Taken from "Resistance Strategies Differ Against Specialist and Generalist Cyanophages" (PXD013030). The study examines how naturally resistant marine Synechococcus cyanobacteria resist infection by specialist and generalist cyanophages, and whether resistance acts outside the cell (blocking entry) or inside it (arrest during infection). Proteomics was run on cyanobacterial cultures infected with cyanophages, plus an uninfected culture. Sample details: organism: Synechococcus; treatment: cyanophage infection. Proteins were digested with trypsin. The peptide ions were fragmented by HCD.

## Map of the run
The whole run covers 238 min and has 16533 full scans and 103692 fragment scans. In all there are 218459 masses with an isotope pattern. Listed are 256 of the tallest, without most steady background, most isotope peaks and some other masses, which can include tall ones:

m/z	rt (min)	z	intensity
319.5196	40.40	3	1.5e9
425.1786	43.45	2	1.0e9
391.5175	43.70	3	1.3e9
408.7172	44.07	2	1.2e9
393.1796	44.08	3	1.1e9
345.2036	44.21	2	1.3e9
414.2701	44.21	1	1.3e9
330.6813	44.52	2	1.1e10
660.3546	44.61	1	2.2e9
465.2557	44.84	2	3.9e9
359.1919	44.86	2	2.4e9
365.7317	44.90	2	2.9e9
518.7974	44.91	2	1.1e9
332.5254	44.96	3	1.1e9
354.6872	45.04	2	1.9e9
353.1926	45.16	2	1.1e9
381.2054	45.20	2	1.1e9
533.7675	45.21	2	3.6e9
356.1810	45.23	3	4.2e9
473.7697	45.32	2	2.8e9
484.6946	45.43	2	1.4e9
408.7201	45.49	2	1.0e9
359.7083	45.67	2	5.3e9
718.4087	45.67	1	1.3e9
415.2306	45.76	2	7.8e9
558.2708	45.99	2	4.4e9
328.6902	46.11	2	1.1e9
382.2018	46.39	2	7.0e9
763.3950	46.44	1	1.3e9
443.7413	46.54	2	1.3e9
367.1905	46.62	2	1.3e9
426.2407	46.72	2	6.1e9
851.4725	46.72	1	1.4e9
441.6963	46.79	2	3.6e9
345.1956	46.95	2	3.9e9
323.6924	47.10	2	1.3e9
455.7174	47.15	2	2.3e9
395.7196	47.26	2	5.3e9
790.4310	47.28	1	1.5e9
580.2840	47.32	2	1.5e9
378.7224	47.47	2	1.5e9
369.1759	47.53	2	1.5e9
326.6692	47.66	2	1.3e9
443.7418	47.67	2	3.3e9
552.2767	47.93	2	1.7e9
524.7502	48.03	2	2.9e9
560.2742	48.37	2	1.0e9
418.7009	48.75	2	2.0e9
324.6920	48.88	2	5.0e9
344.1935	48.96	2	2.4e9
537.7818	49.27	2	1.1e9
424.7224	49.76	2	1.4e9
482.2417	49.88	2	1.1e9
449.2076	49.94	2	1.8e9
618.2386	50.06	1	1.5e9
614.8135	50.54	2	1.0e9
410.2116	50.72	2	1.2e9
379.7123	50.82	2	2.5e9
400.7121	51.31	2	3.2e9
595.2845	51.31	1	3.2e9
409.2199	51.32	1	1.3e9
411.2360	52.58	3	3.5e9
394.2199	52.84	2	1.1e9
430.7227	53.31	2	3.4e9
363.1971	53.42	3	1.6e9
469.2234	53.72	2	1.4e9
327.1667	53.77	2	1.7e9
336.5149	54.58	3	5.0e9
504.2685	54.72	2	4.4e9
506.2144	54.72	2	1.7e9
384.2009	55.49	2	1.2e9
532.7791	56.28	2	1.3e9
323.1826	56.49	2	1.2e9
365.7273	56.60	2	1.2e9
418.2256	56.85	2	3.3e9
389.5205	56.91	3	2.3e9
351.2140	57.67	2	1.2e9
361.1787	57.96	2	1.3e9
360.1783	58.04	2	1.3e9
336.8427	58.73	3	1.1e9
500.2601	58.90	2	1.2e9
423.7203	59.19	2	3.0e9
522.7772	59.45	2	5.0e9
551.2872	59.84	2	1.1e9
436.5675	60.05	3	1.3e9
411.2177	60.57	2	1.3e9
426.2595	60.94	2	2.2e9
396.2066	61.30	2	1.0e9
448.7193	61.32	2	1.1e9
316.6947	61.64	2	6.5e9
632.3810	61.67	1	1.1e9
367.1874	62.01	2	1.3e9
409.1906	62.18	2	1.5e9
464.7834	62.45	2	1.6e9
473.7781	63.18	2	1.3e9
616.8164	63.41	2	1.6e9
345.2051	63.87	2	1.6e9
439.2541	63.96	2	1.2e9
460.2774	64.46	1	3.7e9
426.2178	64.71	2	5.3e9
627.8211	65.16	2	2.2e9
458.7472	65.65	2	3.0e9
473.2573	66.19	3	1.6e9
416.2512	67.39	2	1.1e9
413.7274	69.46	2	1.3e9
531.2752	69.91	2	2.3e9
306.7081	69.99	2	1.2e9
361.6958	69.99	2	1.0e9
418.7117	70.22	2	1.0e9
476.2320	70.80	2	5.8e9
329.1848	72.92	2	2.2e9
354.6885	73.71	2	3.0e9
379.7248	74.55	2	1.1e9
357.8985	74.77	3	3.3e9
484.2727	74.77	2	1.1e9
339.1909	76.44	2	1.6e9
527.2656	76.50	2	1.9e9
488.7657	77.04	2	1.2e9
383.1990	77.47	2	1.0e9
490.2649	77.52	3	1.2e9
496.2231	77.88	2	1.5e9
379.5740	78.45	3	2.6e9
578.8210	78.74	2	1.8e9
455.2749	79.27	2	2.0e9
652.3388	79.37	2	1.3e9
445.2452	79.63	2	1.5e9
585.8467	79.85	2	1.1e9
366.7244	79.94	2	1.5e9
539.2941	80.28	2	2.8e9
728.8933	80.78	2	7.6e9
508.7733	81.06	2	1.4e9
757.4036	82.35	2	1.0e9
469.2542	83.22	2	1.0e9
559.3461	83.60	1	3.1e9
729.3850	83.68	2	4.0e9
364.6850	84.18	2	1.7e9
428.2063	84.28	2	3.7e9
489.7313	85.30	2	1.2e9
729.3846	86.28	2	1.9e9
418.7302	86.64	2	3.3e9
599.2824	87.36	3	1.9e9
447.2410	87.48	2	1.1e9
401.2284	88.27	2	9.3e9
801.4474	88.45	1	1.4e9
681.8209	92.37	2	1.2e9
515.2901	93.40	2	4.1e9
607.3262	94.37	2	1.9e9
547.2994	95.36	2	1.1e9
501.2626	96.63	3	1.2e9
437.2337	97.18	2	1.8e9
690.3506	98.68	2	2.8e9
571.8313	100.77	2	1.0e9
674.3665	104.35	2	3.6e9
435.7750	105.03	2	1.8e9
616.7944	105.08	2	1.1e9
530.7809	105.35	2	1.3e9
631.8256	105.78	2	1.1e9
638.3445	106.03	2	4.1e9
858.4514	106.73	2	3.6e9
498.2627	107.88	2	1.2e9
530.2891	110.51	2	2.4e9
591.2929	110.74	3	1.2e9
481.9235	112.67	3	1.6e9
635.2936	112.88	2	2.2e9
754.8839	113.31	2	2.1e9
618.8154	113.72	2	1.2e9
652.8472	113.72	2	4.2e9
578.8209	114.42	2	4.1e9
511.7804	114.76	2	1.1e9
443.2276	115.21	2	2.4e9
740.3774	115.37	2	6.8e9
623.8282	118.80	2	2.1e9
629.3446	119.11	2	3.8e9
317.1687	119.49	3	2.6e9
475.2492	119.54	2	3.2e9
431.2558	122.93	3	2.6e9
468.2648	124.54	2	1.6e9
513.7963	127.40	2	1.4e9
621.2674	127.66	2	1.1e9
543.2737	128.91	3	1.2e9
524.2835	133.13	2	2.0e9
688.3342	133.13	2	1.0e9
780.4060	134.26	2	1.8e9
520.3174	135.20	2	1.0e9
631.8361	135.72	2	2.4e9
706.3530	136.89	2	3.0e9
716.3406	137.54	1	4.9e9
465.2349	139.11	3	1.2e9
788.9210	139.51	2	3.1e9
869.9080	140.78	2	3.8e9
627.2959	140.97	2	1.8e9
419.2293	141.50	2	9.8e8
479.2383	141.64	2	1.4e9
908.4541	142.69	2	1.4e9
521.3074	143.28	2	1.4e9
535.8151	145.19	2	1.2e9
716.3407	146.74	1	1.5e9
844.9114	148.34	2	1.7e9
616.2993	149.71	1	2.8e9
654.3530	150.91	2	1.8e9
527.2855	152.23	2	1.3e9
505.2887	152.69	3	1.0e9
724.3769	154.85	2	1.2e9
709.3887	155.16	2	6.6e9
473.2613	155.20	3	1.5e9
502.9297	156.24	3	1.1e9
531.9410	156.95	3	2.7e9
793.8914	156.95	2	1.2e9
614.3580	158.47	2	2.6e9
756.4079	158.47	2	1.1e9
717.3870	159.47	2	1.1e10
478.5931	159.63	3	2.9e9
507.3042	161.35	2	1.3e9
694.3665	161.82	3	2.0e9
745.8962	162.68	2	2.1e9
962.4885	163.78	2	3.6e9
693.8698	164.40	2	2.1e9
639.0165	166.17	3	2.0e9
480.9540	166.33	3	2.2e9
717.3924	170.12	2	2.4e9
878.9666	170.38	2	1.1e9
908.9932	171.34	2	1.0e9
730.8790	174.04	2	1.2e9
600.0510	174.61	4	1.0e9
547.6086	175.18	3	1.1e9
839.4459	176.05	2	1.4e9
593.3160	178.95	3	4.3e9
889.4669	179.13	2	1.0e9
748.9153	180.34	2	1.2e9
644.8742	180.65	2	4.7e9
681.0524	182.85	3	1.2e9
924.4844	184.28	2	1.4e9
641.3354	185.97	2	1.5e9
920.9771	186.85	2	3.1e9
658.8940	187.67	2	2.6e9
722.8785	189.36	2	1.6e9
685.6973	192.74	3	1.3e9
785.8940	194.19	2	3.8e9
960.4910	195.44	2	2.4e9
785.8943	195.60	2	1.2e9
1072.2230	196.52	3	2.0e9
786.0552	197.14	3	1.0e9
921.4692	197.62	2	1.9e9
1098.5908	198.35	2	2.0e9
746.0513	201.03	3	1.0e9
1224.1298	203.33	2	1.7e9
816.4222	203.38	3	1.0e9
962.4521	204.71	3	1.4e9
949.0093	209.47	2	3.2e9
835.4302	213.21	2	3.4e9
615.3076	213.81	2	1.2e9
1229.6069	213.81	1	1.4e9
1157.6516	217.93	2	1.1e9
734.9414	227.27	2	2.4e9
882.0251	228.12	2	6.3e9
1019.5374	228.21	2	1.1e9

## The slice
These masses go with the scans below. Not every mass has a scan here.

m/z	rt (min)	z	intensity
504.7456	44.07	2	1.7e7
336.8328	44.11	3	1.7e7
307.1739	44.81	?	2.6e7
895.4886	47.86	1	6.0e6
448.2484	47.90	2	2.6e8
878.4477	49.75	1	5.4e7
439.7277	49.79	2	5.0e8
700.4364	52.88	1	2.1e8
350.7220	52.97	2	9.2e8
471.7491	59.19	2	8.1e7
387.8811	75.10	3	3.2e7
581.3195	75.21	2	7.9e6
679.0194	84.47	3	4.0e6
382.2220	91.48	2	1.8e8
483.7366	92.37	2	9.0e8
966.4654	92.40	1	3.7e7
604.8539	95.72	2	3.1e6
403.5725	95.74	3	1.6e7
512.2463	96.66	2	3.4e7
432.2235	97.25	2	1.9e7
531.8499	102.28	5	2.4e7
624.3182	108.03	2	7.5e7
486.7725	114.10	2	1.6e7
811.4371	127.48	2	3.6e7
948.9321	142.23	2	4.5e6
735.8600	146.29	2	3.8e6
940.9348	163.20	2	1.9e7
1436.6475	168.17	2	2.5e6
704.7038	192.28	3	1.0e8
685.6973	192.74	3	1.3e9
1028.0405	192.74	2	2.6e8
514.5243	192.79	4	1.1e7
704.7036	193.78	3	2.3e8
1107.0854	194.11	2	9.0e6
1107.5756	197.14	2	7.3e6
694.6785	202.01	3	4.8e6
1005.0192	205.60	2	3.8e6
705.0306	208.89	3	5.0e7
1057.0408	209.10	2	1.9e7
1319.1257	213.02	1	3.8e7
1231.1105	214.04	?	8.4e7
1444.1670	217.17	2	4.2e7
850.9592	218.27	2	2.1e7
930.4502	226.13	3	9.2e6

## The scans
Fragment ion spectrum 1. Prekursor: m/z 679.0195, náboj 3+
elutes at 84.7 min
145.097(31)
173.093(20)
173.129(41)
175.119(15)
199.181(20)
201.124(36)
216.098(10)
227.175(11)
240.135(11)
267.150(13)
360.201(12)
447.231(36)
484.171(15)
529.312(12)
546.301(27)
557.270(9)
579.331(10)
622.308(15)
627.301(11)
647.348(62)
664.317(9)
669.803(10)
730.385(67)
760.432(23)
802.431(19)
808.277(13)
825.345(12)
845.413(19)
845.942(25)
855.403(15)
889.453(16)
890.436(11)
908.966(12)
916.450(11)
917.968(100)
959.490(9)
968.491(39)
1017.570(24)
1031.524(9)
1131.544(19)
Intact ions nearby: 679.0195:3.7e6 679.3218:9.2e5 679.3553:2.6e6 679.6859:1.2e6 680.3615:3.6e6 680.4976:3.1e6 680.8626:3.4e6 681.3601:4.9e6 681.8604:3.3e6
Ranked matches:
  VTGSSGNTEKGSLITVSGGARG | fairly confident, 90%
Fragment assignments: 173.129 = a(2)+, 201.124 = b(2)+, 240.135 = b(3)-H2O+, 360.201 = y(4)+, 802.431 = y(17)++, 845.942 = y(18)++, 889.453 = y(19)++, 908.966 = y(20)-H2O++, 917.968 = y(20)++, 959.490 = y(21)-H2O++, 968.491 = y(21)++, 1017.570 = y(11)+

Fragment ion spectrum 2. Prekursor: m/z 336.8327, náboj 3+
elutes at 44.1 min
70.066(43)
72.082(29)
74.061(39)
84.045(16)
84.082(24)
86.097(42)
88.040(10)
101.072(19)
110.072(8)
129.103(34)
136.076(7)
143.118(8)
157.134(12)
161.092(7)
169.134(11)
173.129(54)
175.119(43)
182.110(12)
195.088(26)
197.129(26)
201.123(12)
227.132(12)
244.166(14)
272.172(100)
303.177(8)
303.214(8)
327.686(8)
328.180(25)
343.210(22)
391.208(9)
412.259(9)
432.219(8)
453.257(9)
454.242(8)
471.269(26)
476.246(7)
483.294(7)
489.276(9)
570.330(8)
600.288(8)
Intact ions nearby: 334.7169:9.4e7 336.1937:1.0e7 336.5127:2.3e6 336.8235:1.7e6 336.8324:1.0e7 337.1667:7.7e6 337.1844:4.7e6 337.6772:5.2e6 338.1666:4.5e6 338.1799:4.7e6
Ranked matches:
  GHPVSGSDPR | fairly confident, 90%
Fragment assignments: 70.066 = immonium P, 72.082 = immonium V, 88.040 = immonium D, 110.072 = immonium H, 175.119 = y(1)+, 195.088 = b(2)+, 272.172 = y(2)+, 391.208 = b(4)+

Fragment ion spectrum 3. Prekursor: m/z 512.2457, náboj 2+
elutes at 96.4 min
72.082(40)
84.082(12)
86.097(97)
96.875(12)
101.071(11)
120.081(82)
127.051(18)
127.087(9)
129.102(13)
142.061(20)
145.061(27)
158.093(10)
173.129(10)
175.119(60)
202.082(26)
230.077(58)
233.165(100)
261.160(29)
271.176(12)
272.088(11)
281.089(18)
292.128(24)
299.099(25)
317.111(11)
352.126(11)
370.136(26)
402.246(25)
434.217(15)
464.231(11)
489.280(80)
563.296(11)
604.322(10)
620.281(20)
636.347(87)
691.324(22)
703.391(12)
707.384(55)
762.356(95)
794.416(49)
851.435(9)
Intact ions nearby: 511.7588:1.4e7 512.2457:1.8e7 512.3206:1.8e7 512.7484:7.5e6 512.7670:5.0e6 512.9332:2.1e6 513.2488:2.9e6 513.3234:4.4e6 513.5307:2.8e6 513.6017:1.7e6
Ranked matches:
  [+57.0215]-DGSAFSGGLR | leaning, 80%
  D[+57.0215]GSAFSGGLR | doubtful, 10%
Fragment assignments for the leading candidate: 86.097 = immonium L/I, 120.081 = immonium F, 145.061 = a(1)+, 158.093 = y(1)-NH3+, 175.119 = y(1)+, 202.082 = a(2)+, 230.077 = b(2)+, 271.176 = y(2)-NH3+, 292.128 = internal FSG, 299.099 = b(3)-H2O+, 317.111 = b(3)+, 370.136 = b(4)-H2O+, 402.246 = y(4)+, 489.280 = y(5)+, 636.347 = y(6)+, 707.384 = y(7)+, 794.416 = y(8)+, 851.435 = y(9)+

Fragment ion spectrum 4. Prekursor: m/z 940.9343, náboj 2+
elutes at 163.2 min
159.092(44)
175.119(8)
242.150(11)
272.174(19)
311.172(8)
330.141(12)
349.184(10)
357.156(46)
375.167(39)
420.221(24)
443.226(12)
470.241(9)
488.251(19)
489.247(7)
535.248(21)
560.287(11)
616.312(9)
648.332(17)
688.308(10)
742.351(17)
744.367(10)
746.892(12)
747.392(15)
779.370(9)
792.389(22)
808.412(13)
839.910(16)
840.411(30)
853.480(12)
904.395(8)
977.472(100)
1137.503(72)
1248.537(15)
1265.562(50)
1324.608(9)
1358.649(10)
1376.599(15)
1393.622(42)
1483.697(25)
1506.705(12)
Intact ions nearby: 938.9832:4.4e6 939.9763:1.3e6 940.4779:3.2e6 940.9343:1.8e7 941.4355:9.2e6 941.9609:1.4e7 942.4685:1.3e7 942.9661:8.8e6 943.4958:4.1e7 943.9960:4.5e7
Ranked matches:
  TSWLQQC[+57.0215]PTMLDASSR | confident, 99%
Fragment assignments: 159.092 = immonium W, 175.119 = y(1)+, 242.150 = internal LQ, 349.184 = y(3)+, 357.156 = b(3)-H2O+, 375.167 = b(3)+, 420.221 = y(4)+, 470.241 = b(4)-H2O+, 488.251 = b(4)+, 535.248 = y(5)+, 616.312 = b(5)+, 648.332 = y(6)+, 688.308 = y(12)-H2O++, 744.367 = b(6)+, 779.370 = y(7)+, 904.395 = b(7)+, 977.472 = y(9)+, 1137.503 = y(10)+, 1248.537 = y(11)-NH3+, 1265.562 = y(11)+, 1376.599 = y(12)-NH3+, 1393.622 = y(12)+, 1506.705 = y(13)+

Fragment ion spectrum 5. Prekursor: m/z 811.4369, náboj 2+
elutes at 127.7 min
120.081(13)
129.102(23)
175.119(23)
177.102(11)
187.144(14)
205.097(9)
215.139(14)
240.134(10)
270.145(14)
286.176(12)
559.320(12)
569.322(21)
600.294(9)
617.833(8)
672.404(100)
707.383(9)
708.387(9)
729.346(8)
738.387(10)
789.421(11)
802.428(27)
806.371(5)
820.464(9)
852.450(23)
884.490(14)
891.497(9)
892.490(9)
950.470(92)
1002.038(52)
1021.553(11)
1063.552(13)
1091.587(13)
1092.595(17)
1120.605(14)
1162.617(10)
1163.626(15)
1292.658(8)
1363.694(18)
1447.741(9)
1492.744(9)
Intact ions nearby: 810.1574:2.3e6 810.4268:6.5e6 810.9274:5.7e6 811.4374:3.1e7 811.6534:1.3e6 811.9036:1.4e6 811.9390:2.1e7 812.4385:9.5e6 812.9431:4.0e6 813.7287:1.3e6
Ranked matches:
  [+42.0106]-VQTNPRPDLPLSSR | fairly confident, 90%
Fragment assignments: 175.119 = y(1)+, 270.145 = b(2)+, 559.320 = y(5)+, 569.322 = y(10)++, 617.833 = y(11)-NH3++, 672.404 = y(6)+, 738.387 = b(6)+, 802.428 = p-H2O++, 884.490 = y(8)+, 950.470 = b(8)+, 1063.552 = b(9)+, 1120.605 = y(10)-NH3+

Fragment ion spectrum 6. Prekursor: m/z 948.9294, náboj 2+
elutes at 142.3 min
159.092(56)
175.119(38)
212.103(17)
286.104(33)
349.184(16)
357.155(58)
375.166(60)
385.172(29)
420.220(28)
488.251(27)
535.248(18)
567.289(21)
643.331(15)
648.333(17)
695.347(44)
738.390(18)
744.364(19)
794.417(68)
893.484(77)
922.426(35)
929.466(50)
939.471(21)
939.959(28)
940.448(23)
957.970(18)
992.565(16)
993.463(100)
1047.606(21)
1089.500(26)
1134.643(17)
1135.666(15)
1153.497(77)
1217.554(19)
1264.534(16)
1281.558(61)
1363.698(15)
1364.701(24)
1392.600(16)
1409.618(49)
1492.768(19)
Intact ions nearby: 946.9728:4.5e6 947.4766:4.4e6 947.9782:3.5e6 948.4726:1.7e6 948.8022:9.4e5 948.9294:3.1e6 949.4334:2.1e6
Against scan 4, this peptide measures about 15.99 Da heavier. Recurring here: scan 4's b(3)+, b(4)+, b(6)+, y(1)+, y(3)+, y(4)+, y(5)+ and y(6)+. Shifted by that mass: scan 4's y(9)+ to 993.463, y(10)+ to 1153.497, y(11)+ to 1281.558, y(12)+ to 1409.618.
Ranked matches:
  TSWLQQC[+57.0215]PTM[+15.9949]LDASSR | fairly confident, 90%
Fragment assignments: 159.092 = immonium W, 175.119 = y(1)+, 349.184 = y(3)+, 357.155 = b(3)-H2O+, 375.166 = b(3)+, 420.220 = y(4)+, 488.251 = b(4)+, 535.248 = y(5)+, 648.333 = y(6)+, 744.364 = b(6)+, 929.466 = y(9)-CH4SO+, 993.463 = y(9)+, 1089.500 = y(10)-CH4SO+, 1153.497 = y(10)+, 1217.554 = y(11)-CH4SO+, 1264.534 = y(11)-NH3+, 1281.558 = y(11)+, 1392.600 = y(12)-NH3+, 1409.618 = y(12)+

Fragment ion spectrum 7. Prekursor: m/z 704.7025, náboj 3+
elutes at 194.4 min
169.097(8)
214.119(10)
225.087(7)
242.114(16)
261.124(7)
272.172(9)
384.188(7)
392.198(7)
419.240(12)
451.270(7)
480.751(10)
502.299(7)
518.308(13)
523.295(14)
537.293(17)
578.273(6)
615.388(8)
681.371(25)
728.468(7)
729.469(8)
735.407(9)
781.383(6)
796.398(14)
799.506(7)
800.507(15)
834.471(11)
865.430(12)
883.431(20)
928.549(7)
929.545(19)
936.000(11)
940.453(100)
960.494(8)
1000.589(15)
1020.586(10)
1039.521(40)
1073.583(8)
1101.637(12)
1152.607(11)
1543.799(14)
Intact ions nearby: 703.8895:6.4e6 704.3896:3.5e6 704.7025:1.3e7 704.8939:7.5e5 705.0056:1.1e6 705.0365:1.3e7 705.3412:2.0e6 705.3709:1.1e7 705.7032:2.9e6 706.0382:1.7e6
Ranked matches:
  [+57.0215]-SPAAGKPFFLVGSDYVFPR | leaning, 65%
Fragment assignments: 169.097 = internal PA, 214.119 = a(2)+, 242.114 = b(2)+, 272.172 = y(2)+, 384.188 = b(4)+, 392.198 = internal PFF, 419.240 = y(3)+, 480.751 = b(9)++, 518.308 = y(4)+, 537.293 = b(10)++, 681.371 = y(5)+, 796.398 = y(6)+, 883.431 = y(7)+, 936.000 = y(17)++, 940.453 = y(8)+, 960.494 = b(9)+, 1039.521 = y(9)+, 1073.583 = b(10)+, 1152.607 = y(10)+, 1543.799 = y(13)+

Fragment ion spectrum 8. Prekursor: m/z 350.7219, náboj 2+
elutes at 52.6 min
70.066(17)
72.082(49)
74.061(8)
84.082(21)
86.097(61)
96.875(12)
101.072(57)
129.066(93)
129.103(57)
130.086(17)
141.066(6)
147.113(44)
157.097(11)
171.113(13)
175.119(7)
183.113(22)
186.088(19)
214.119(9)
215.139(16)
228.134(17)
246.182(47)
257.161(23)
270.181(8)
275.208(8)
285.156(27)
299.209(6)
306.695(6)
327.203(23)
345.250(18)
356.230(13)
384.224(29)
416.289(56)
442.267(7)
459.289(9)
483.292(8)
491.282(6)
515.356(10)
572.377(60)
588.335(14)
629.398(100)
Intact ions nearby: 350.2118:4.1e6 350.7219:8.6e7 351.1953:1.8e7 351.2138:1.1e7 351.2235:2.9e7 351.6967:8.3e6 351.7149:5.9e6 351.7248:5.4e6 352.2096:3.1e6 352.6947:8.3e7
Ranked matches:
  AGGVAVVK | confident, 99%
Fragment assignments: 72.082 = immonium V, 84.082 = immonium K-NH3, 101.072 = a(2)+, 129.066 = b(2)+, 129.103 = y(1)-H2O+, 130.086 = y(1)-NH3+, 147.113 = y(1)+, 157.097 = internal GV, 171.113 = internal VA, 186.088 = b(3)+, 214.119 = internal GGV, 228.134 = internal GVA, 246.182 = y(2)+, 257.161 = a(4)+, 270.181 = internal VAV, 285.156 = b(4)+, 327.203 = internal GVAV, 345.250 = y(3)+, 416.289 = y(4)+, 515.356 = y(5)+, 572.377 = y(6)+, 629.398 = y(7)+

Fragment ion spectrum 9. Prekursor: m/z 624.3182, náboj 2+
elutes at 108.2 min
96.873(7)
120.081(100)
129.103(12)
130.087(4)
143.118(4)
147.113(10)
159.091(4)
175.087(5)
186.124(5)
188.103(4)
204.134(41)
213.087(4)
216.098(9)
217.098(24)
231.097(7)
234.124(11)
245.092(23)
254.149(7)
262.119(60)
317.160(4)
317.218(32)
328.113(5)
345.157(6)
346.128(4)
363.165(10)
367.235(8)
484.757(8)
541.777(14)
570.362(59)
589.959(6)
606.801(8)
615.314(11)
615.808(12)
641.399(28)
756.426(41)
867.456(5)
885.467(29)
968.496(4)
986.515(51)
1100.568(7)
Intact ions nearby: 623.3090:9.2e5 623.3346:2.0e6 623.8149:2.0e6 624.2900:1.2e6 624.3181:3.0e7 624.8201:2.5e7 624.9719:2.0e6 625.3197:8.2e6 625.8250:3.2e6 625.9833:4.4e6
Ranked matches:
  FNTEDAPGVIGK | confident, 99%
Fragment assignments: 120.081 = immonium F, 129.103 = y(1)-H2O+, 130.087 = y(1)-NH3+, 147.113 = y(1)+, 186.124 = y(2)-H2O+, 188.103 = internal NT-CO, 204.134 = y(2)+, 213.087 = internal TE-H2O, 216.098 = internal NT, 231.097 = internal TE, 234.124 = a(2)+, 245.092 = b(2)-NH3+, 254.149 = internal PGV, 262.119 = b(2)+, 317.218 = y(3)+, 345.157 = b(3)-H2O+, 363.165 = b(3)+, 367.235 = internal PGVI, 484.757 = y(10)-H2O++, 541.777 = y(11)-H2O++, 570.362 = y(6)+, 615.314 = p-H2O++, 615.808 = p-NH3++, 641.399 = y(7)+, 756.426 = y(8)+, 867.456 = y(9)-H2O+, 885.467 = y(9)+, 986.515 = y(10)+, 1100.568 = y(11)+

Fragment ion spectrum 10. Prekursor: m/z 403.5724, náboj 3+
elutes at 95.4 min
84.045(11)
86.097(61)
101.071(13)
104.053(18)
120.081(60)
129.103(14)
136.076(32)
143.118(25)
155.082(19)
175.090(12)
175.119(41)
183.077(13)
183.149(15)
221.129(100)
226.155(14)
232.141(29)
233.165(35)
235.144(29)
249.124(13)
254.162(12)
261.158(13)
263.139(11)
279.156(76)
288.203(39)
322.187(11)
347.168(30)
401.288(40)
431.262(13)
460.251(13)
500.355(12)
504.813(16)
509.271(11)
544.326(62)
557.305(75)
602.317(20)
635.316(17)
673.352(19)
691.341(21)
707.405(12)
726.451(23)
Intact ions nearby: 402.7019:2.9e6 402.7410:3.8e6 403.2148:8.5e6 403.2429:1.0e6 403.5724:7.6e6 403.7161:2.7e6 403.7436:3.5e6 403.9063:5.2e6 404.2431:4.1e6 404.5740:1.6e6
Ranked matches:
  EAGPKPEVLLR | confident, 99%
Fragment assignments: 84.045 = immonium E-H2O, 86.097 = immonium L/I, 175.119 = y(1)+, 183.077 = b(2)-H2O+, 288.203 = y(2)+, 401.288 = y(3)+, 500.355 = y(4)+, 504.813 = y(9)++, 691.341 = b(7)-H2O+, 726.451 = y(6)+

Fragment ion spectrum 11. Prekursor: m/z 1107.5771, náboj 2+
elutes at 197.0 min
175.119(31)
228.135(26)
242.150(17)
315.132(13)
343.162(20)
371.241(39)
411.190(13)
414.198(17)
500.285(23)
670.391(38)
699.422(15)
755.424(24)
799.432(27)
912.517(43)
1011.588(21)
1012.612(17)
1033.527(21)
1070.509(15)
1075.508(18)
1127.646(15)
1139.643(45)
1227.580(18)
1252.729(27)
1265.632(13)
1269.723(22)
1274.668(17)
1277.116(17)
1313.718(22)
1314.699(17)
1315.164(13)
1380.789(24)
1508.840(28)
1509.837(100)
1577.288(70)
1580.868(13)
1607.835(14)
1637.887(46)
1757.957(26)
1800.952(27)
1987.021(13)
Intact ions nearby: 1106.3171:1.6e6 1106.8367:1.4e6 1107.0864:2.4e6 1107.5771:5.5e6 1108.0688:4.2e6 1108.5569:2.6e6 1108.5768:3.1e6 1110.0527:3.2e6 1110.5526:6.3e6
Ranked matches:
  VQN[+0.9840]AYGAEQIQVLEGLEPVR | confident, 99%
Fragment assignments: 175.119 = y(1)+, 228.135 = b(2)+, 242.150 = internal QI, 315.132 = internal QN[+0.9840]A, 343.162 = b(3)+, 371.241 = y(3)+, 414.198 = b(4)+, 500.285 = y(4)+, 670.391 = y(6)+, 755.424 = y(13)++, 799.432 = y(7)+, 912.517 = y(8)+, 1011.588 = y(9)+, 1075.508 = b(10)+, 1139.643 = y(10)+, 1252.729 = y(11)+, 1380.789 = y(12)+, 1509.837 = y(13)+, 1580.868 = y(14)+, 1637.887 = y(15)+, 1800.952 = y(16)+, 1987.021 = y(18)+

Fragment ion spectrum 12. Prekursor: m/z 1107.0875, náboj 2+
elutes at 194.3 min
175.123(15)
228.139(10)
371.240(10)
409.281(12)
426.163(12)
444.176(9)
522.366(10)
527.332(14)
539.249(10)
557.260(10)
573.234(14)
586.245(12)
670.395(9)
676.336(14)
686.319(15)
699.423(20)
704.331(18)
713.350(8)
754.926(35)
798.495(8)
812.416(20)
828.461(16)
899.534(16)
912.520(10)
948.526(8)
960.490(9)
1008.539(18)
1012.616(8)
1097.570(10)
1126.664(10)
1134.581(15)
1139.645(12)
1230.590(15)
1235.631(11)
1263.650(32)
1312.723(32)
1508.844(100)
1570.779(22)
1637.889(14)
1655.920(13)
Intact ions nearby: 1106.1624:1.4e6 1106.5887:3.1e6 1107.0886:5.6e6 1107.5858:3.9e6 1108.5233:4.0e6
Relative to scan 11, the neutral mass is about 0.98 Da lighter. Shared peaks include scan 11's y(3)+, y(6)+, y(8)+, y(10)+ and y(15)+.
Ranked matches:
  VQNAYGAEQIQVLEGLEPVR | fairly confident, 90%
Fragment assignments: 371.240 = y(3)+, 670.395 = y(6)+, 686.319 = b(7)-H2O+, 704.331 = b(7)+, 912.520 = y(8)+, 1139.645 = y(10)+, 1637.889 = y(15)+

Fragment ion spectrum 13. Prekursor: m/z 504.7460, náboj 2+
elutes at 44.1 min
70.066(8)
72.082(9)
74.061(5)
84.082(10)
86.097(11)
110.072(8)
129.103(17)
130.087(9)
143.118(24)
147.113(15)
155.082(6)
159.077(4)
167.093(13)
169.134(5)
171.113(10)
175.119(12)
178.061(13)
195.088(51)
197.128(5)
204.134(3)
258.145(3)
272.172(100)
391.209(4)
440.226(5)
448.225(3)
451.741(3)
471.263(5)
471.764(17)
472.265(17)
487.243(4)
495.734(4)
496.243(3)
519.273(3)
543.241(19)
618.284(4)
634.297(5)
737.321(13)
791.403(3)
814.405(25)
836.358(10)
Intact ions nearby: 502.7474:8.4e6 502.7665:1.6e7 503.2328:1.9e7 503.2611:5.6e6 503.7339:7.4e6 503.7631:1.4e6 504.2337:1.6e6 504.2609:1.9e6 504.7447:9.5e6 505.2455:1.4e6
The same neutral mass as scan 2, in a different charge state and at about the same time. Recurring here: scan 2's b(2)+, b(4)+, y(1)+ and y(2)+.
Ranked matches:
  GHPVSGSDPR | fairly confident, 90%
Fragment assignments: 70.066 = immonium P, 72.082 = immonium V, 110.072 = immonium H, 167.093 = a(2)+, 169.134 = internal PV-CO, 175.119 = y(1)+, 195.088 = b(2)+, 197.128 = internal PV, 272.172 = y(2)+, 391.209 = b(4)+, 543.241 = internal PVSGSD, 618.284 = y(6)+, 737.321 = b(8)+, 814.405 = y(8)+

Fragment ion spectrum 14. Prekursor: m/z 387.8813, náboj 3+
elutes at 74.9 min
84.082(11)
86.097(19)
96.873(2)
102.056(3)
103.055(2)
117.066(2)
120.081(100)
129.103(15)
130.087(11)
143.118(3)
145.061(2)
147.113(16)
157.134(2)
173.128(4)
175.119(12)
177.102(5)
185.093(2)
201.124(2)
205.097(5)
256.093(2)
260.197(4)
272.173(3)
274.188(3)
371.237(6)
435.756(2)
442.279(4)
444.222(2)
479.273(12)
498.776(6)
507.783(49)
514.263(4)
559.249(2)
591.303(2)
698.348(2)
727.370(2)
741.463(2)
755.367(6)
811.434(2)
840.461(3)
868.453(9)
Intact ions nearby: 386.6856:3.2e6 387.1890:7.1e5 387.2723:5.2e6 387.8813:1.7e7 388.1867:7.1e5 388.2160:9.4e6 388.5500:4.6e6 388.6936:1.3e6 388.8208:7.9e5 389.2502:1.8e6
Ranked matches:
  FGSEERPVLK | confident, 99%
Fragment assignments: 84.082 = immonium K-NH3, 86.097 = immonium L/I, 102.056 = immonium E, 117.066 = internal GS-CO, 120.081 = immonium F, 129.103 = y(1)-H2O+, 130.087 = y(1)-NH3+, 145.061 = internal GS, 147.113 = y(1)+, 177.102 = a(2)+, 205.097 = b(2)+, 260.197 = y(2)+, 371.237 = y(6)++, 435.756 = y(7)++, 479.273 = y(8)++, 498.776 = y(9)-H2O++, 507.783 = y(9)++, 741.463 = y(6)+

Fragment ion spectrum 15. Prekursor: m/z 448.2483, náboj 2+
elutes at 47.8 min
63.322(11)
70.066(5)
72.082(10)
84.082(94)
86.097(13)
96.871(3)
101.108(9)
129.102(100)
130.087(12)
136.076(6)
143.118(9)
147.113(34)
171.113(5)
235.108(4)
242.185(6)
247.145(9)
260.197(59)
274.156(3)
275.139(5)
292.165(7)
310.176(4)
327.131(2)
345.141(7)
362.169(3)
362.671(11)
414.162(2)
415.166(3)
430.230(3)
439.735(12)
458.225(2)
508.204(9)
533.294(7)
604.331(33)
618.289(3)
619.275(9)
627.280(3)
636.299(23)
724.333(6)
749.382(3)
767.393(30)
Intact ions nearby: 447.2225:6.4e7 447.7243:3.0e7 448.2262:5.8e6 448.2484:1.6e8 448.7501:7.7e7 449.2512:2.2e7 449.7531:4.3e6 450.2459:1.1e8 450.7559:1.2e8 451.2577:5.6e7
Ranked matches:
  KYAGTDIK | confident, 99%
Fragment assignments: 84.082 = immonium K-NH3, 86.097 = immonium L/I, 101.108 = a(1)+, 129.102 = y(1)-H2O+, 130.087 = y(1)-NH3+, 136.076 = immonium Y, 147.113 = y(1)+, 235.108 = internal YA, 242.185 = y(2)-H2O+, 260.197 = y(2)+, 274.156 = b(2)-H2O+, 275.139 = b(2)-NH3+, 292.165 = b(2)+, 345.141 = internal AGTD, 439.735 = p-NH3++, 533.294 = y(5)+, 604.331 = y(6)+, 618.289 = b(6)-H2O+, 619.275 = b(6)-NH3+, 636.299 = b(6)+, 749.382 = b(7)+, 767.393 = y(7)+

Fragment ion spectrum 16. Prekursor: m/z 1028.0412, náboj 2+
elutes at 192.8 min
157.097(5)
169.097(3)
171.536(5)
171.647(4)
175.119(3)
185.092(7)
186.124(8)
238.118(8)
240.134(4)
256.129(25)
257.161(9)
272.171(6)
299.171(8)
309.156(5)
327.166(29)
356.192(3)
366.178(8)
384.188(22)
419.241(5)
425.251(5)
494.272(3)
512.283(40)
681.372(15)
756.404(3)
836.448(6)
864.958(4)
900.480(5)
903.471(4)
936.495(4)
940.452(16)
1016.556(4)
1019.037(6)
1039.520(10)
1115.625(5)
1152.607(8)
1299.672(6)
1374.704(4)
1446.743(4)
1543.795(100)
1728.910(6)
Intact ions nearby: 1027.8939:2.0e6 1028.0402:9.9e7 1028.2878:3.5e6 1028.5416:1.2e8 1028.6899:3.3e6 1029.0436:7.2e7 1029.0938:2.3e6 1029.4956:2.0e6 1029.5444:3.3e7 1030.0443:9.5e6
Ranked matches:
  SPAAGKPFFLVGSDYVFPR | confident, 99%
Fragment assignments: 157.097 = a(2)+, 169.097 = internal PA, 175.119 = y(1)+, 185.092 = b(2)+, 186.124 = internal GK, 238.118 = b(3)-H2O+, 240.134 = internal PAA, 256.129 = b(3)+, 257.161 = internal AGK, 272.171 = y(2)+, 299.171 = a(4)+, 309.156 = b(4)-H2O+, 327.166 = b(4)+, 356.192 = a(5)+, 366.178 = b(5)-H2O+, 384.188 = b(5)+, 419.241 = y(3)+, 425.251 = internal PAAGK, 494.272 = b(6)-H2O+, 512.283 = b(6)+, 681.372 = y(5)+, 756.404 = b(8)+, 836.448 = y(14)++, 864.958 = y(15)++, 900.480 = y(16)++, 903.471 = b(9)+, 940.452 = y(8)+, 1016.556 = b(10)+, 1019.037 = p-H2O++, 1039.520 = y(9)+, 1115.625 = b(11)+, 1152.607 = y(10)+, 1299.672 = y(11)+, 1374.704 = b(14)+, 1446.743 = y(12)+, 1543.795 = y(13)+, 1728.910 = y(15)+

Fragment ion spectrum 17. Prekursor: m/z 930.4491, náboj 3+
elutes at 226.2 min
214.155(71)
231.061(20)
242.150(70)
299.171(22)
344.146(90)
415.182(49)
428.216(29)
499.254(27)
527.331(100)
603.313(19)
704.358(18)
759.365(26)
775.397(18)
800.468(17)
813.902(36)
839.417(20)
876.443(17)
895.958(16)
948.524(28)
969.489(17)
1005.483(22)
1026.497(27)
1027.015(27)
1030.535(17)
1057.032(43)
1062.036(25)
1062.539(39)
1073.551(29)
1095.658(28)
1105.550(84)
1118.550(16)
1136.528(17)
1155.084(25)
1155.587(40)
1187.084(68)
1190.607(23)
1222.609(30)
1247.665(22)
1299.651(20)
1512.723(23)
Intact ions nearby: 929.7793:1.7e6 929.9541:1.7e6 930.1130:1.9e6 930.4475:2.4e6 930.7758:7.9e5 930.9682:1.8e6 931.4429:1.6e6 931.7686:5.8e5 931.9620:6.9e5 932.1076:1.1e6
Ranked matches:
  DDLAYSANFLYM[+15.9949]LTEREPDPLAAR picked at isotope +2 | fairly confident, 85%
Fragment assignments: 231.061 = b(2)+, 344.146 = b(3)+, 415.182 = b(4)+, 527.331 = y(5)+, 839.417 = y(14)++, 895.958 = y(15)++, 969.489 = y(16)++, 1062.036 = y(18)++, 1062.539 = y(18)++ isotope, 1073.551 = y(19)-CH4SO++, 1105.550 = y(19)++, 1155.084 = y(20)-CH4SO++, 1155.587 = y(20)-CH4SO++ isotope, 1187.084 = y(20)++, 1190.607 = y(21)-CH4SO++, 1222.609 = y(21)++

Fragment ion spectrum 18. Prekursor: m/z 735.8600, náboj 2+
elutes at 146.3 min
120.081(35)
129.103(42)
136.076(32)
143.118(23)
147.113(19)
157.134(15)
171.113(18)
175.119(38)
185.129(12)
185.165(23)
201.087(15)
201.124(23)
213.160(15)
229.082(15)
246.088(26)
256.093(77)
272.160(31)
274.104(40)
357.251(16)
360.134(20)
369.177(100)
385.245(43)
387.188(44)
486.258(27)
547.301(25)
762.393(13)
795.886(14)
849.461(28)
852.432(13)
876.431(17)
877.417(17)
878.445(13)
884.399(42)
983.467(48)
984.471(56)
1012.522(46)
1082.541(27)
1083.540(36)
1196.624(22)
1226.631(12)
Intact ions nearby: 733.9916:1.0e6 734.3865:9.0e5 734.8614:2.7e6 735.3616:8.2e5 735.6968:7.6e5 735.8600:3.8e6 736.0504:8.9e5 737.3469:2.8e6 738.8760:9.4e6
Ranked matches:
  NMNVYGGVVFSQR | fairly confident, 90%
Fragment assignments: 120.081 = immonium F, 136.076 = immonium Y, 175.119 = y(1)+, 246.088 = b(2)+, 360.134 = b(3)+, 849.461 = y(8)+, 1012.522 = y(9)+

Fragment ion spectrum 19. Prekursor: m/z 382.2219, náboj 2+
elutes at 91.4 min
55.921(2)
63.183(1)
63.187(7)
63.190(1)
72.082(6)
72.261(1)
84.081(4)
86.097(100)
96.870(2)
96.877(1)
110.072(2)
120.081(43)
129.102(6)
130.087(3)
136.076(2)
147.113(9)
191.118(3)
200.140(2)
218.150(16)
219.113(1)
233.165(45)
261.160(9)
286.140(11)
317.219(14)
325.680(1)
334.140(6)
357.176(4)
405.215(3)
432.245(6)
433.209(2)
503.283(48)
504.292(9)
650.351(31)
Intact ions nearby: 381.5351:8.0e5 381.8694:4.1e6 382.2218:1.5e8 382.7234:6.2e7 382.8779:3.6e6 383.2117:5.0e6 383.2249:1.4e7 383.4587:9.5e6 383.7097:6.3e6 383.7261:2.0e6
Ranked matches:
  LFADVAK | confident, 99%
Fragment assignments: 72.082 = immonium V, 84.081 = immonium K-NH3, 86.097 = immonium L/I, 120.081 = immonium F, 129.102 = y(1)-H2O+, 130.087 = y(1)-NH3+, 147.113 = y(1)+, 191.118 = internal FA-CO, 200.140 = y(2)-H2O+, 218.150 = y(2)+, 219.113 = internal FA, 233.165 = a(2)+, 261.160 = b(2)+, 286.140 = internal ADV, 317.219 = y(3)+, 325.680 = y(6)++, 334.140 = internal FAD, 357.176 = internal ADVA, 432.245 = y(4)+, 433.209 = internal FADV, 503.283 = y(5)+, 650.351 = y(6)+

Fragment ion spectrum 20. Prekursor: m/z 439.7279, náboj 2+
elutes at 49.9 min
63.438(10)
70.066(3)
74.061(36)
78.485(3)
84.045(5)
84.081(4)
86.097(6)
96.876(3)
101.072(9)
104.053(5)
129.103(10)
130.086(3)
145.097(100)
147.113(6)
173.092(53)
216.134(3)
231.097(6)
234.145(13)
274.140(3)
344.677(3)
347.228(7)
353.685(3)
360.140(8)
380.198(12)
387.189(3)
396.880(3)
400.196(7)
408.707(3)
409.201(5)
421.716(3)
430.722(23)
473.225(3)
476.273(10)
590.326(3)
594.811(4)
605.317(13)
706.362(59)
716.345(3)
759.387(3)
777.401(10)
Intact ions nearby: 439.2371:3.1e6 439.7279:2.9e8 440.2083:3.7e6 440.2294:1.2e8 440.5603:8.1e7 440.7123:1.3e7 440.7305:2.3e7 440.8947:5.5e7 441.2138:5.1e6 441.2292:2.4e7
Ranked matches:
  TATEELSK | confident, 99%
Fragment assignments: 74.061 = a(1)+, 84.045 = immonium E-H2O, 84.081 = immonium K-NH3, 86.097 = immonium L/I, 129.103 = y(1)-H2O+, 130.086 = y(1)-NH3+, 145.097 = a(2)+, 147.113 = y(1)+, 173.092 = b(2)+, 216.134 = y(2)-H2O+, 231.097 = internal TE, 234.145 = y(2)+, 274.140 = b(3)+, 344.677 = y(6)-H2O++, 347.228 = y(3)+, 353.685 = y(6)++, 360.140 = internal TEE, 380.198 = y(7)-H2O++, 430.722 = p-H2O++, 473.225 = internal TEEL, 476.273 = y(4)+, 605.317 = y(5)+, 706.362 = y(6)+, 759.387 = y(7)-H2O+, 777.401 = y(7)+

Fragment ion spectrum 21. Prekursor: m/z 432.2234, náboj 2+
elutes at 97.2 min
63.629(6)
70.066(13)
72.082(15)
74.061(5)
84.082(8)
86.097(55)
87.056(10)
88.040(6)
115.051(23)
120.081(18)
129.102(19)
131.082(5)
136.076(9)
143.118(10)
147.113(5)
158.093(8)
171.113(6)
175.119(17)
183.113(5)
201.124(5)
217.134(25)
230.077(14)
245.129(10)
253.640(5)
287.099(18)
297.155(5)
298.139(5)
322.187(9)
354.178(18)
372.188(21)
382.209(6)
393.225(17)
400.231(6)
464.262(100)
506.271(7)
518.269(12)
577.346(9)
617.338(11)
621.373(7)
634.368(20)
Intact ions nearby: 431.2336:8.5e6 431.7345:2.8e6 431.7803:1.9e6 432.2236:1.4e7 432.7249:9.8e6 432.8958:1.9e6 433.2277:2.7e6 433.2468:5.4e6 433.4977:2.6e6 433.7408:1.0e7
Ranked matches:
  GGDGIAAFR | confident, 99%
Fragment assignments: 86.097 = immonium L/I, 87.056 = a(2)+, 88.040 = immonium D, 115.051 = b(2)+, 120.081 = immonium F, 143.118 = internal GI-CO, 158.093 = y(1)-NH3+, 171.113 = internal GI, 175.119 = y(1)+, 230.077 = b(3)+, 287.099 = b(4)+, 322.187 = y(2)+, 393.225 = y(3)+, 464.262 = y(4)+, 577.346 = y(5)+, 617.338 = y(6)-NH3+, 634.368 = y(6)+

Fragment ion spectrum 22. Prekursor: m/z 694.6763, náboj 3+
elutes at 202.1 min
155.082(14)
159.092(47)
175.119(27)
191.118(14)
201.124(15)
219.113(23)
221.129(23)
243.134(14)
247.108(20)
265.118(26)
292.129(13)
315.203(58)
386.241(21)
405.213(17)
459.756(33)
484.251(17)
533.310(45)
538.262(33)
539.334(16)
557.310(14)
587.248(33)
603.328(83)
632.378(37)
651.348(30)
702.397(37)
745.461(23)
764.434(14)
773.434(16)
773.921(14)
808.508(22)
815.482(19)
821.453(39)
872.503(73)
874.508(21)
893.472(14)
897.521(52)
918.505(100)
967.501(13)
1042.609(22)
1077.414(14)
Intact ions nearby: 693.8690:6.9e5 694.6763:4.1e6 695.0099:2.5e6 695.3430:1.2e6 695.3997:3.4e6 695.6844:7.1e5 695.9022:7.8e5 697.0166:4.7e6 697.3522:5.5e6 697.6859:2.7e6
Ranked matches:
  EYEDPDKSMLELVFAPAK | fairly confident, 90%
Fragment assignments: 201.124 = y(2)-NH3+, 265.118 = a(2)+, 315.203 = y(3)+, 386.241 = y(4)+, 533.310 = y(5)+, 603.328 = y(11)++, 632.378 = y(6)+, 745.461 = y(7)+, 874.508 = y(8)+, 1077.414 = b(9)-H2O+
Further peaks fit a co-eluting peptide: FAATPVM[+15.9949]QDWPGLIEAYR, 3+, precursor 694.35. Ions: 175.119 = y(1)+, 219.113 = b(2)+, 538.262 = y(4)+, 651.348 = y(5)+, 764.434 = y(6)+, 821.453 = y(7)+, 918.505 = y(8)+

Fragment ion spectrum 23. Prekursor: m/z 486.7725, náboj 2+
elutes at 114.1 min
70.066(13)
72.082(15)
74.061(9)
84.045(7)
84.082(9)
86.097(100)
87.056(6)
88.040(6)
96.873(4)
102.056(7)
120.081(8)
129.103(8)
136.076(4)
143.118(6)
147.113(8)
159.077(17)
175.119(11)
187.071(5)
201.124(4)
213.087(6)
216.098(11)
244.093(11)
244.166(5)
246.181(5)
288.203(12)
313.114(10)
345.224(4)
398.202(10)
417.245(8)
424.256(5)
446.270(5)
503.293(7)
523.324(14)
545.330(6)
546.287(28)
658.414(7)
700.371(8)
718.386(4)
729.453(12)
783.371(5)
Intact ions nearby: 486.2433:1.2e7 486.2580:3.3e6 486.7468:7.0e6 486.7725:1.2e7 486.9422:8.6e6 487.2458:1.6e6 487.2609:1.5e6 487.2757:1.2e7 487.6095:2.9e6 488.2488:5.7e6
Ranked matches:
  NEALN[+0.9840]AIVK | leaning, 75%
Fragment assignments: 72.082 = immonium V, 84.045 = immonium E-H2O, 84.082 = immonium K-NH3, 86.097 = immonium L/I, 87.056 = a(1)+, 102.056 = immonium E, 129.103 = y(1)-H2O+, 147.113 = y(1)+, 159.077 = internal N[+0.9840]A-CO, 187.071 = internal N[+0.9840]A, 216.098 = a(2)+, 244.093 = b(2)+, 246.181 = y(2)+, 545.330 = y(5)+, 658.414 = y(6)+, 729.453 = y(7)+

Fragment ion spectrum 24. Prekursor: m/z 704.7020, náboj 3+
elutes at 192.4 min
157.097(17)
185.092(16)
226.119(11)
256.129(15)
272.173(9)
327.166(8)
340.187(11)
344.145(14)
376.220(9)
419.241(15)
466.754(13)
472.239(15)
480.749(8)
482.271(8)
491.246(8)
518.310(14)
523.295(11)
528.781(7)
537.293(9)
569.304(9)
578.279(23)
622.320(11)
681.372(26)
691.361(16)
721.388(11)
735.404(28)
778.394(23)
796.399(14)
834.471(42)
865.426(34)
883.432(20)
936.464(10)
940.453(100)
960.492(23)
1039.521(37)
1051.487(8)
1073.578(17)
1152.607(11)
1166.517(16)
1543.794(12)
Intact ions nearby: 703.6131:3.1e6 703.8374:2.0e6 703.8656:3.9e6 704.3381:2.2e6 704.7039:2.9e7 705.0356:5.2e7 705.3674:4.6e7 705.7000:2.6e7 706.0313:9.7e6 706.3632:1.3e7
Relative to scan 16, the neutral mass is about 57.02 Da heavier. The peaks in common include scan 16's b(4)+, y(2)+, y(3)+, y(5)+, y(8)+, y(9)+, y(10)+ and y(13)+. Moved by the same mass: scan 16's b(6)+ to 569.304, b(9)+ to 960.492, b(10)+ to 1073.578.
Ranked matches:
  SPAAGK[+57.0215]PFFLVGSDYVFPR | leaning, 75%
Fragment assignments: 157.097 = a(2)+, 185.092 = b(2)+, 256.129 = b(3)+, 272.173 = y(2)+, 327.166 = b(4)+, 419.241 = y(3)+, 472.239 = b(9)-NH3++, 480.749 = b(9)++, 482.271 = internal PAAGK[+57.0215], 518.310 = y(4)+, 528.781 = b(10)-NH3++, 537.293 = b(10)++, 569.304 = b(6)+, 681.372 = y(5)+, 778.394 = y(6)-H2O+, 796.399 = y(6)+, 865.426 = y(7)-H2O+, 883.432 = y(7)+, 940.453 = y(8)+, 960.492 = b(9)+, 1039.521 = y(9)+, 1073.578 = b(10)+, 1152.607 = y(10)+, 1543.794 = y(13)+

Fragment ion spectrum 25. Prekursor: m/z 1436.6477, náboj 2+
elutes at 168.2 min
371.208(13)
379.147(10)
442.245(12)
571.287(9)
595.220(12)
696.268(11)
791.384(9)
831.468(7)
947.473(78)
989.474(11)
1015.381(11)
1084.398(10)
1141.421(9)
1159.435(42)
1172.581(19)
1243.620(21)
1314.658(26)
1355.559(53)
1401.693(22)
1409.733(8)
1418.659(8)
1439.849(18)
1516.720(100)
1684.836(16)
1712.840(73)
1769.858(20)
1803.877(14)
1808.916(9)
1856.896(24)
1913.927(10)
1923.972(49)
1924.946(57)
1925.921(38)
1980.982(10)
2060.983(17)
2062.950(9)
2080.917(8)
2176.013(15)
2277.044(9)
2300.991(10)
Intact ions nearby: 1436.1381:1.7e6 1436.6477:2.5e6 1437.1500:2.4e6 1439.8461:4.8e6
Ranked matches:
  ALWAEGYRPGAAASDPVGSGFDTSETSDG picked at isotope +1 | confident, 99%
Fragment assignments: 371.208 = b(3)+, 379.147 = y(4)+, 442.245 = b(4)+, 571.287 = b(5)+, 595.220 = y(6)+, 696.268 = y(7)+, 947.473 = b(8)+, 1015.381 = y(10)+, 1084.398 = y(11)-H2O+, 1141.421 = y(12)-H2O+, 1159.435 = y(12)+, 1172.581 = b(11)+, 1243.620 = b(12)+, 1314.658 = b(13)+, 1355.559 = y(14)+, 1401.693 = b(14)+, 1516.720 = b(15)+, 1684.836 = a(17)+, 1712.840 = b(17)+, 1769.858 = b(18)+, 1856.896 = b(19)+, 1913.927 = b(20)+, 2060.983 = b(21)+, 2080.917 = y(22)+, 2176.013 = b(22)+, 2277.044 = b(23)+, 2300.991 = y(24)+

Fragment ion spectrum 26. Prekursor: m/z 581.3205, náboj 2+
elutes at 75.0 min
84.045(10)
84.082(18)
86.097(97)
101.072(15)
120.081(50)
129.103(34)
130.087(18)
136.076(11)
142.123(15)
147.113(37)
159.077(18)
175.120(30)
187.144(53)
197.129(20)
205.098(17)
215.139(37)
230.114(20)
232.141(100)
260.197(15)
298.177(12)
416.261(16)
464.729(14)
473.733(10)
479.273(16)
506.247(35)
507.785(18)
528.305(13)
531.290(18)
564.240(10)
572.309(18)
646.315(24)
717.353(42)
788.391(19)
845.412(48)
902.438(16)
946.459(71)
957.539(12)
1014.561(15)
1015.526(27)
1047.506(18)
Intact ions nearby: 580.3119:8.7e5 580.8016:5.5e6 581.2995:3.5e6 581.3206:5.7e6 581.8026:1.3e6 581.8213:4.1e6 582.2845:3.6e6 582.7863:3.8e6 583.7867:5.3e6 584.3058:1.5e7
The same neutral mass as scan 14, in a different charge state and at about the same time. Recurring here: scan 14's b(2)+, y(1)+, y(2)+, y(8)++ and y(9)++.
Ranked matches:
  FGSEERPVLK | fairly confident, 90%
Fragment assignments: 84.045 = immonium E-H2O, 84.082 = immonium K-NH3, 86.097 = immonium L/I, 120.081 = immonium F, 129.103 = y(1)-H2O+, 130.087 = y(1)-NH3+, 147.113 = y(1)+, 205.098 = b(2)+, 260.197 = y(2)+, 479.273 = y(8)++, 507.785 = y(9)++, 572.309 = p-H2O++, 902.438 = b(8)+, 957.539 = y(8)+, 1014.561 = y(9)+, 1015.526 = b(9)+

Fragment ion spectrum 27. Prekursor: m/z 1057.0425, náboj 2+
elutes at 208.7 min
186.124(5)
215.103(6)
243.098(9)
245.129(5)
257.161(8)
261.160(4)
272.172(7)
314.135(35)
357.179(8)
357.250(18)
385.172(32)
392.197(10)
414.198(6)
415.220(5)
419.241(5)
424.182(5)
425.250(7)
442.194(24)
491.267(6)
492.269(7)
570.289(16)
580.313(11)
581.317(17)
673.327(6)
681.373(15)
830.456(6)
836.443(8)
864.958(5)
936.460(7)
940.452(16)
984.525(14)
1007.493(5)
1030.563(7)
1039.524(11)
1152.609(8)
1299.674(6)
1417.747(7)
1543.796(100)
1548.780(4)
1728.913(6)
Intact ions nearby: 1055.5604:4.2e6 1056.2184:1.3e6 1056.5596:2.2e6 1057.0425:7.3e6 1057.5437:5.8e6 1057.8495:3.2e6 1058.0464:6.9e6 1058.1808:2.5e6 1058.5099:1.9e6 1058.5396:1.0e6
Ranked matches: unassigned

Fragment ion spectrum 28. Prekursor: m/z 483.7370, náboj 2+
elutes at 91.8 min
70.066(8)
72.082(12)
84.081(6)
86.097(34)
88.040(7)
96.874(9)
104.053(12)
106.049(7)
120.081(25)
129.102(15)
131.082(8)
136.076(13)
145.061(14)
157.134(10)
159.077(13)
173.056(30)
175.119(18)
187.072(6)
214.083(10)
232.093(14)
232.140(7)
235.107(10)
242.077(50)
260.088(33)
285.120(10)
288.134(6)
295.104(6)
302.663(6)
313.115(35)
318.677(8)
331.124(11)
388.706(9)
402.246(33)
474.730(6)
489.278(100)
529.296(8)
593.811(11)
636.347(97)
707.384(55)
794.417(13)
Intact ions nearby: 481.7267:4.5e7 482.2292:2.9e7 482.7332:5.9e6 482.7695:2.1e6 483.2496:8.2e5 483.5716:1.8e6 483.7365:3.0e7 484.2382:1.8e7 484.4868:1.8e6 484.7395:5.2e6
Ranked matches:
  DGSAFSGGLR | confident, 99%
Fragment assignments: 86.097 = immonium L/I, 88.040 = a(1)+, 120.081 = immonium F, 131.082 = internal SA-CO, 145.061 = a(2)+, 159.077 = internal SA, 173.056 = b(2)+, 175.119 = y(1)+, 232.093 = a(3)+, 235.107 = internal FS, 242.077 = b(3)-H2O+, 260.088 = b(3)+, 313.115 = b(4)-H2O+, 318.677 = y(6)++, 331.124 = b(4)+, 388.706 = y(8)-H2O++, 402.246 = y(4)+, 474.730 = p-H2O++, 489.278 = y(5)+, 636.347 = y(6)+, 707.384 = y(7)+, 794.417 = y(8)+

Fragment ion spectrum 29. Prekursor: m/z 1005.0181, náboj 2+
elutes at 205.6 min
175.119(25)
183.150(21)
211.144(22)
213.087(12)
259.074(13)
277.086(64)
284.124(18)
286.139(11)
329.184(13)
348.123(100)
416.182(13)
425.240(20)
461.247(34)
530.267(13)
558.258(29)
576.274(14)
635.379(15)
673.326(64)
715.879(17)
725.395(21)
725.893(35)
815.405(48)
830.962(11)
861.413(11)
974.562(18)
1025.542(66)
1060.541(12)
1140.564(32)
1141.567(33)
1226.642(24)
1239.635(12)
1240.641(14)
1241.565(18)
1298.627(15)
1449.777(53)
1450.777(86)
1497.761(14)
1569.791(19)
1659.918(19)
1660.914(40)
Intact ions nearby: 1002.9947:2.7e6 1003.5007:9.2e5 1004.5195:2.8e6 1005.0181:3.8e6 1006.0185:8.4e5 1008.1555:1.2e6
Ranked matches:
  M[+15.9949]EAPLPLVDPLPWDAQAK picked at isotope +2 | fairly confident, 90%
Fragment assignments: 183.150 = internal PL-CO, 211.144 = internal PL, 213.087 = b(2)-CH4SO+, 259.074 = b(2)-H2O+, 277.086 = b(2)+, 284.124 = b(3)-CH4SO+, 329.184 = y(3)-NH3+, 348.123 = b(3)+, 425.240 = internal PLVD, 530.267 = a(5)+, 558.258 = b(5)+, 635.379 = internal PLPLVD, 725.395 = y(13)++, 725.893 = y(13)++ isotope, 815.405 = y(7)+, 1025.542 = y(9)+, 1140.564 = y(10)+, 1141.567 = y(10)+ isotope, 1239.635 = y(11)+, 1240.641 = y(11)+ isotope, 1449.777 = y(13)+, 1450.777 = y(13)+ isotope, 1659.918 = y(15)+, 1660.914 = y(15)+ isotope

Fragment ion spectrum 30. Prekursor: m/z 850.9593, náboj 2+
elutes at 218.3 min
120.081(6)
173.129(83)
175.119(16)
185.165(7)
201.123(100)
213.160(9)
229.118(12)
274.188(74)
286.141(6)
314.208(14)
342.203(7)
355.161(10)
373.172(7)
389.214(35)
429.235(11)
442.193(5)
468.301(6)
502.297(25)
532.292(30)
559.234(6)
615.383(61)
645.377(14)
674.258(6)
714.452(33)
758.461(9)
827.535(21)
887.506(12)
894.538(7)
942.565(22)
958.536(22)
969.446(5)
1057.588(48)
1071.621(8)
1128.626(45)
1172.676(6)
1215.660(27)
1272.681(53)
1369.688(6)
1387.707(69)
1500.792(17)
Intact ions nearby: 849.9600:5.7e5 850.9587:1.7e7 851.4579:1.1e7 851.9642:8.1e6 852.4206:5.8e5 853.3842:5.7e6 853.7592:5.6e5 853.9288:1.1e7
Ranked matches:
  SLLDGSADDLVLLDVR | confident, 99%
Fragment assignments: 173.129 = a(2)+, 175.119 = y(1)+, 185.165 = internal LV-CO, 201.123 = b(2)+, 213.160 = internal LV, 229.118 = internal LD, 274.188 = y(2)+, 286.141 = internal LDG, 314.208 = b(3)+, 342.203 = internal LLD, 373.172 = internal LDGS, 389.214 = y(3)+, 429.235 = b(4)+, 502.297 = y(4)+, 615.383 = y(5)+, 714.452 = y(6)+, 827.535 = y(7)+, 942.565 = y(8)+, 969.446 = b(10)-H2O+, 1057.588 = y(9)+, 1128.626 = y(10)+, 1215.660 = y(11)+, 1272.681 = y(12)+, 1369.688 = y(13)-H2O+, 1387.707 = y(13)+, 1500.792 = y(14)+

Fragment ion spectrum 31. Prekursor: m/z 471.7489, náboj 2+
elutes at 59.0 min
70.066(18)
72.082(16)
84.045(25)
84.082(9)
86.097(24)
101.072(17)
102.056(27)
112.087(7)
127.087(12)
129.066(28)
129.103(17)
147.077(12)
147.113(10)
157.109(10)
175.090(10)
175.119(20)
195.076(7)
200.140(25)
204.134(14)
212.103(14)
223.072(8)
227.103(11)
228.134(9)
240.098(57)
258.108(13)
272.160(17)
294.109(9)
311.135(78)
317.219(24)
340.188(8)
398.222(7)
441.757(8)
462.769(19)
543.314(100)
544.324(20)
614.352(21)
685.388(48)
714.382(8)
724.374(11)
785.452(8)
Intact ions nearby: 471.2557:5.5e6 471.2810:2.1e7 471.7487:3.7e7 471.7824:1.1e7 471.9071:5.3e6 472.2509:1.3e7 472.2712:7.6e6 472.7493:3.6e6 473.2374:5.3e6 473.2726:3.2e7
Ranked matches:
  EQAAPELGK | confident, 99%
Fragment assignments: 70.066 = immonium P, 84.045 = immonium E-H2O, 84.082 = immonium K-NH3, 86.097 = immonium L/I, 101.072 = immonium Q, 102.056 = a(1)+, 129.103 = y(1)-H2O+, 147.113 = y(1)+, 204.134 = y(2)+, 227.103 = internal PE, 240.098 = b(2)-H2O+, 258.108 = b(2)+, 272.160 = y(5)++, 311.135 = b(3)-H2O+, 317.219 = y(3)+, 340.188 = internal PEL, 398.222 = y(8)-H2O++, 543.314 = y(5)+, 614.352 = y(6)+, 685.388 = y(7)+

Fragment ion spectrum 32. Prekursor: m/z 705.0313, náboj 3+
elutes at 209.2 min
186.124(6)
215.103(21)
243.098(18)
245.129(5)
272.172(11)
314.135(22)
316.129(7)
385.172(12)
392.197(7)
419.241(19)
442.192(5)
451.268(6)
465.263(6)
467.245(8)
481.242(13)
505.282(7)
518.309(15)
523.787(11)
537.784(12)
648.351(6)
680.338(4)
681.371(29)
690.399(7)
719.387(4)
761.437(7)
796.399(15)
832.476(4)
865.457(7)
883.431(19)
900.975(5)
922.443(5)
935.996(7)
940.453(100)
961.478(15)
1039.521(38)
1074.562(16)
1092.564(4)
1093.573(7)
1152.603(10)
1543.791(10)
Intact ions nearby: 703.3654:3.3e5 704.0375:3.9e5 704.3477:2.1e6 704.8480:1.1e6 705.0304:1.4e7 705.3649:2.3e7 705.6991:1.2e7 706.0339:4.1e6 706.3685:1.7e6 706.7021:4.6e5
Ranked matches: unknown

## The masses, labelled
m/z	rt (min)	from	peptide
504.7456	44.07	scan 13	GHPVSGSDPR
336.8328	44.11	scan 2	GHPVSGSDPR
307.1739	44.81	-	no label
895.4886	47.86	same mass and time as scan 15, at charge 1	KYAGTDIK
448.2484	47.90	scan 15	KYAGTDIK
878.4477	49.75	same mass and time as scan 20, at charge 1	TATEELSK
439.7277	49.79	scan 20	TATEELSK
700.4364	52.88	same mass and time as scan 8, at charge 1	AGGVAVVK
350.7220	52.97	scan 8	AGGVAVVK
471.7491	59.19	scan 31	EQAAPELGK
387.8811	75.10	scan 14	FGSEERPVLK
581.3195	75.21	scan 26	FGSEERPVLK
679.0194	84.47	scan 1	VTGSSGNTEKGSLITVSGGARG
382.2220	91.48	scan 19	LFADVAK
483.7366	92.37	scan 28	DGSAFSGGLR
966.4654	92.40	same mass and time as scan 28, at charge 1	DGSAFSGGLR
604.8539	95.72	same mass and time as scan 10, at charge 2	EAGPKPEVLLR
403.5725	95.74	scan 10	EAGPKPEVLLR
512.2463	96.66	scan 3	[+57.0215]-DGSAFSGGLR (site uncertain)
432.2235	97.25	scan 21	GGDGIAAFR
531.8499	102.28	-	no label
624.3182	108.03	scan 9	FNTEDAPGVIGK
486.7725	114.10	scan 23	NEALN[+0.9840]AIVK (uncertain)
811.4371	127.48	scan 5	[+42.0106]-VQTNPRPDLPLSSR
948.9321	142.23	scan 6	TSWLQQC[+57.0215]PTM[+15.9949]LDASSR
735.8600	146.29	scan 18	NMNVYGGVVFSQR
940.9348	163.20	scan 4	TSWLQQC[+57.0215]PTMLDASSR
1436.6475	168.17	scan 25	ALWAEGYRPGAAASDPVGSGFDTSETSDG picked at isotope +1
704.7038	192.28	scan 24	SPAAGK[+57.0215]PFFLVGSDYVFPR (uncertain)
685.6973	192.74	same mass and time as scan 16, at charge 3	SPAAGKPFFLVGSDYVFPR
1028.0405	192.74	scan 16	SPAAGKPFFLVGSDYVFPR
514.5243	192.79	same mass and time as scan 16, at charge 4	SPAAGKPFFLVGSDYVFPR
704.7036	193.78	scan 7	[+57.0215]-SPAAGKPFFLVGSDYVFPR (uncertain)
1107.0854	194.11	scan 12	VQNAYGAEQIQVLEGLEPVR
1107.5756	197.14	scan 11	VQN[+0.9840]AYGAEQIQVLEGLEPVR
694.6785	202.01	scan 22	EYEDPDKSMLELVFAPAK
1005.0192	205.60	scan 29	M[+15.9949]EAPLPLVDPLPWDAQAK picked at isotope +2
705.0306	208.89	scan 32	no label
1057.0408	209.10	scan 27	no label
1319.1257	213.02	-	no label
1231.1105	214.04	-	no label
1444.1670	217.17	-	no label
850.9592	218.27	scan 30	SLLDGSADDLVLLDVR
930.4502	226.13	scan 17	DDLAYSANFLYM[+15.9949]LTEREPDPLAAR picked at isotope +2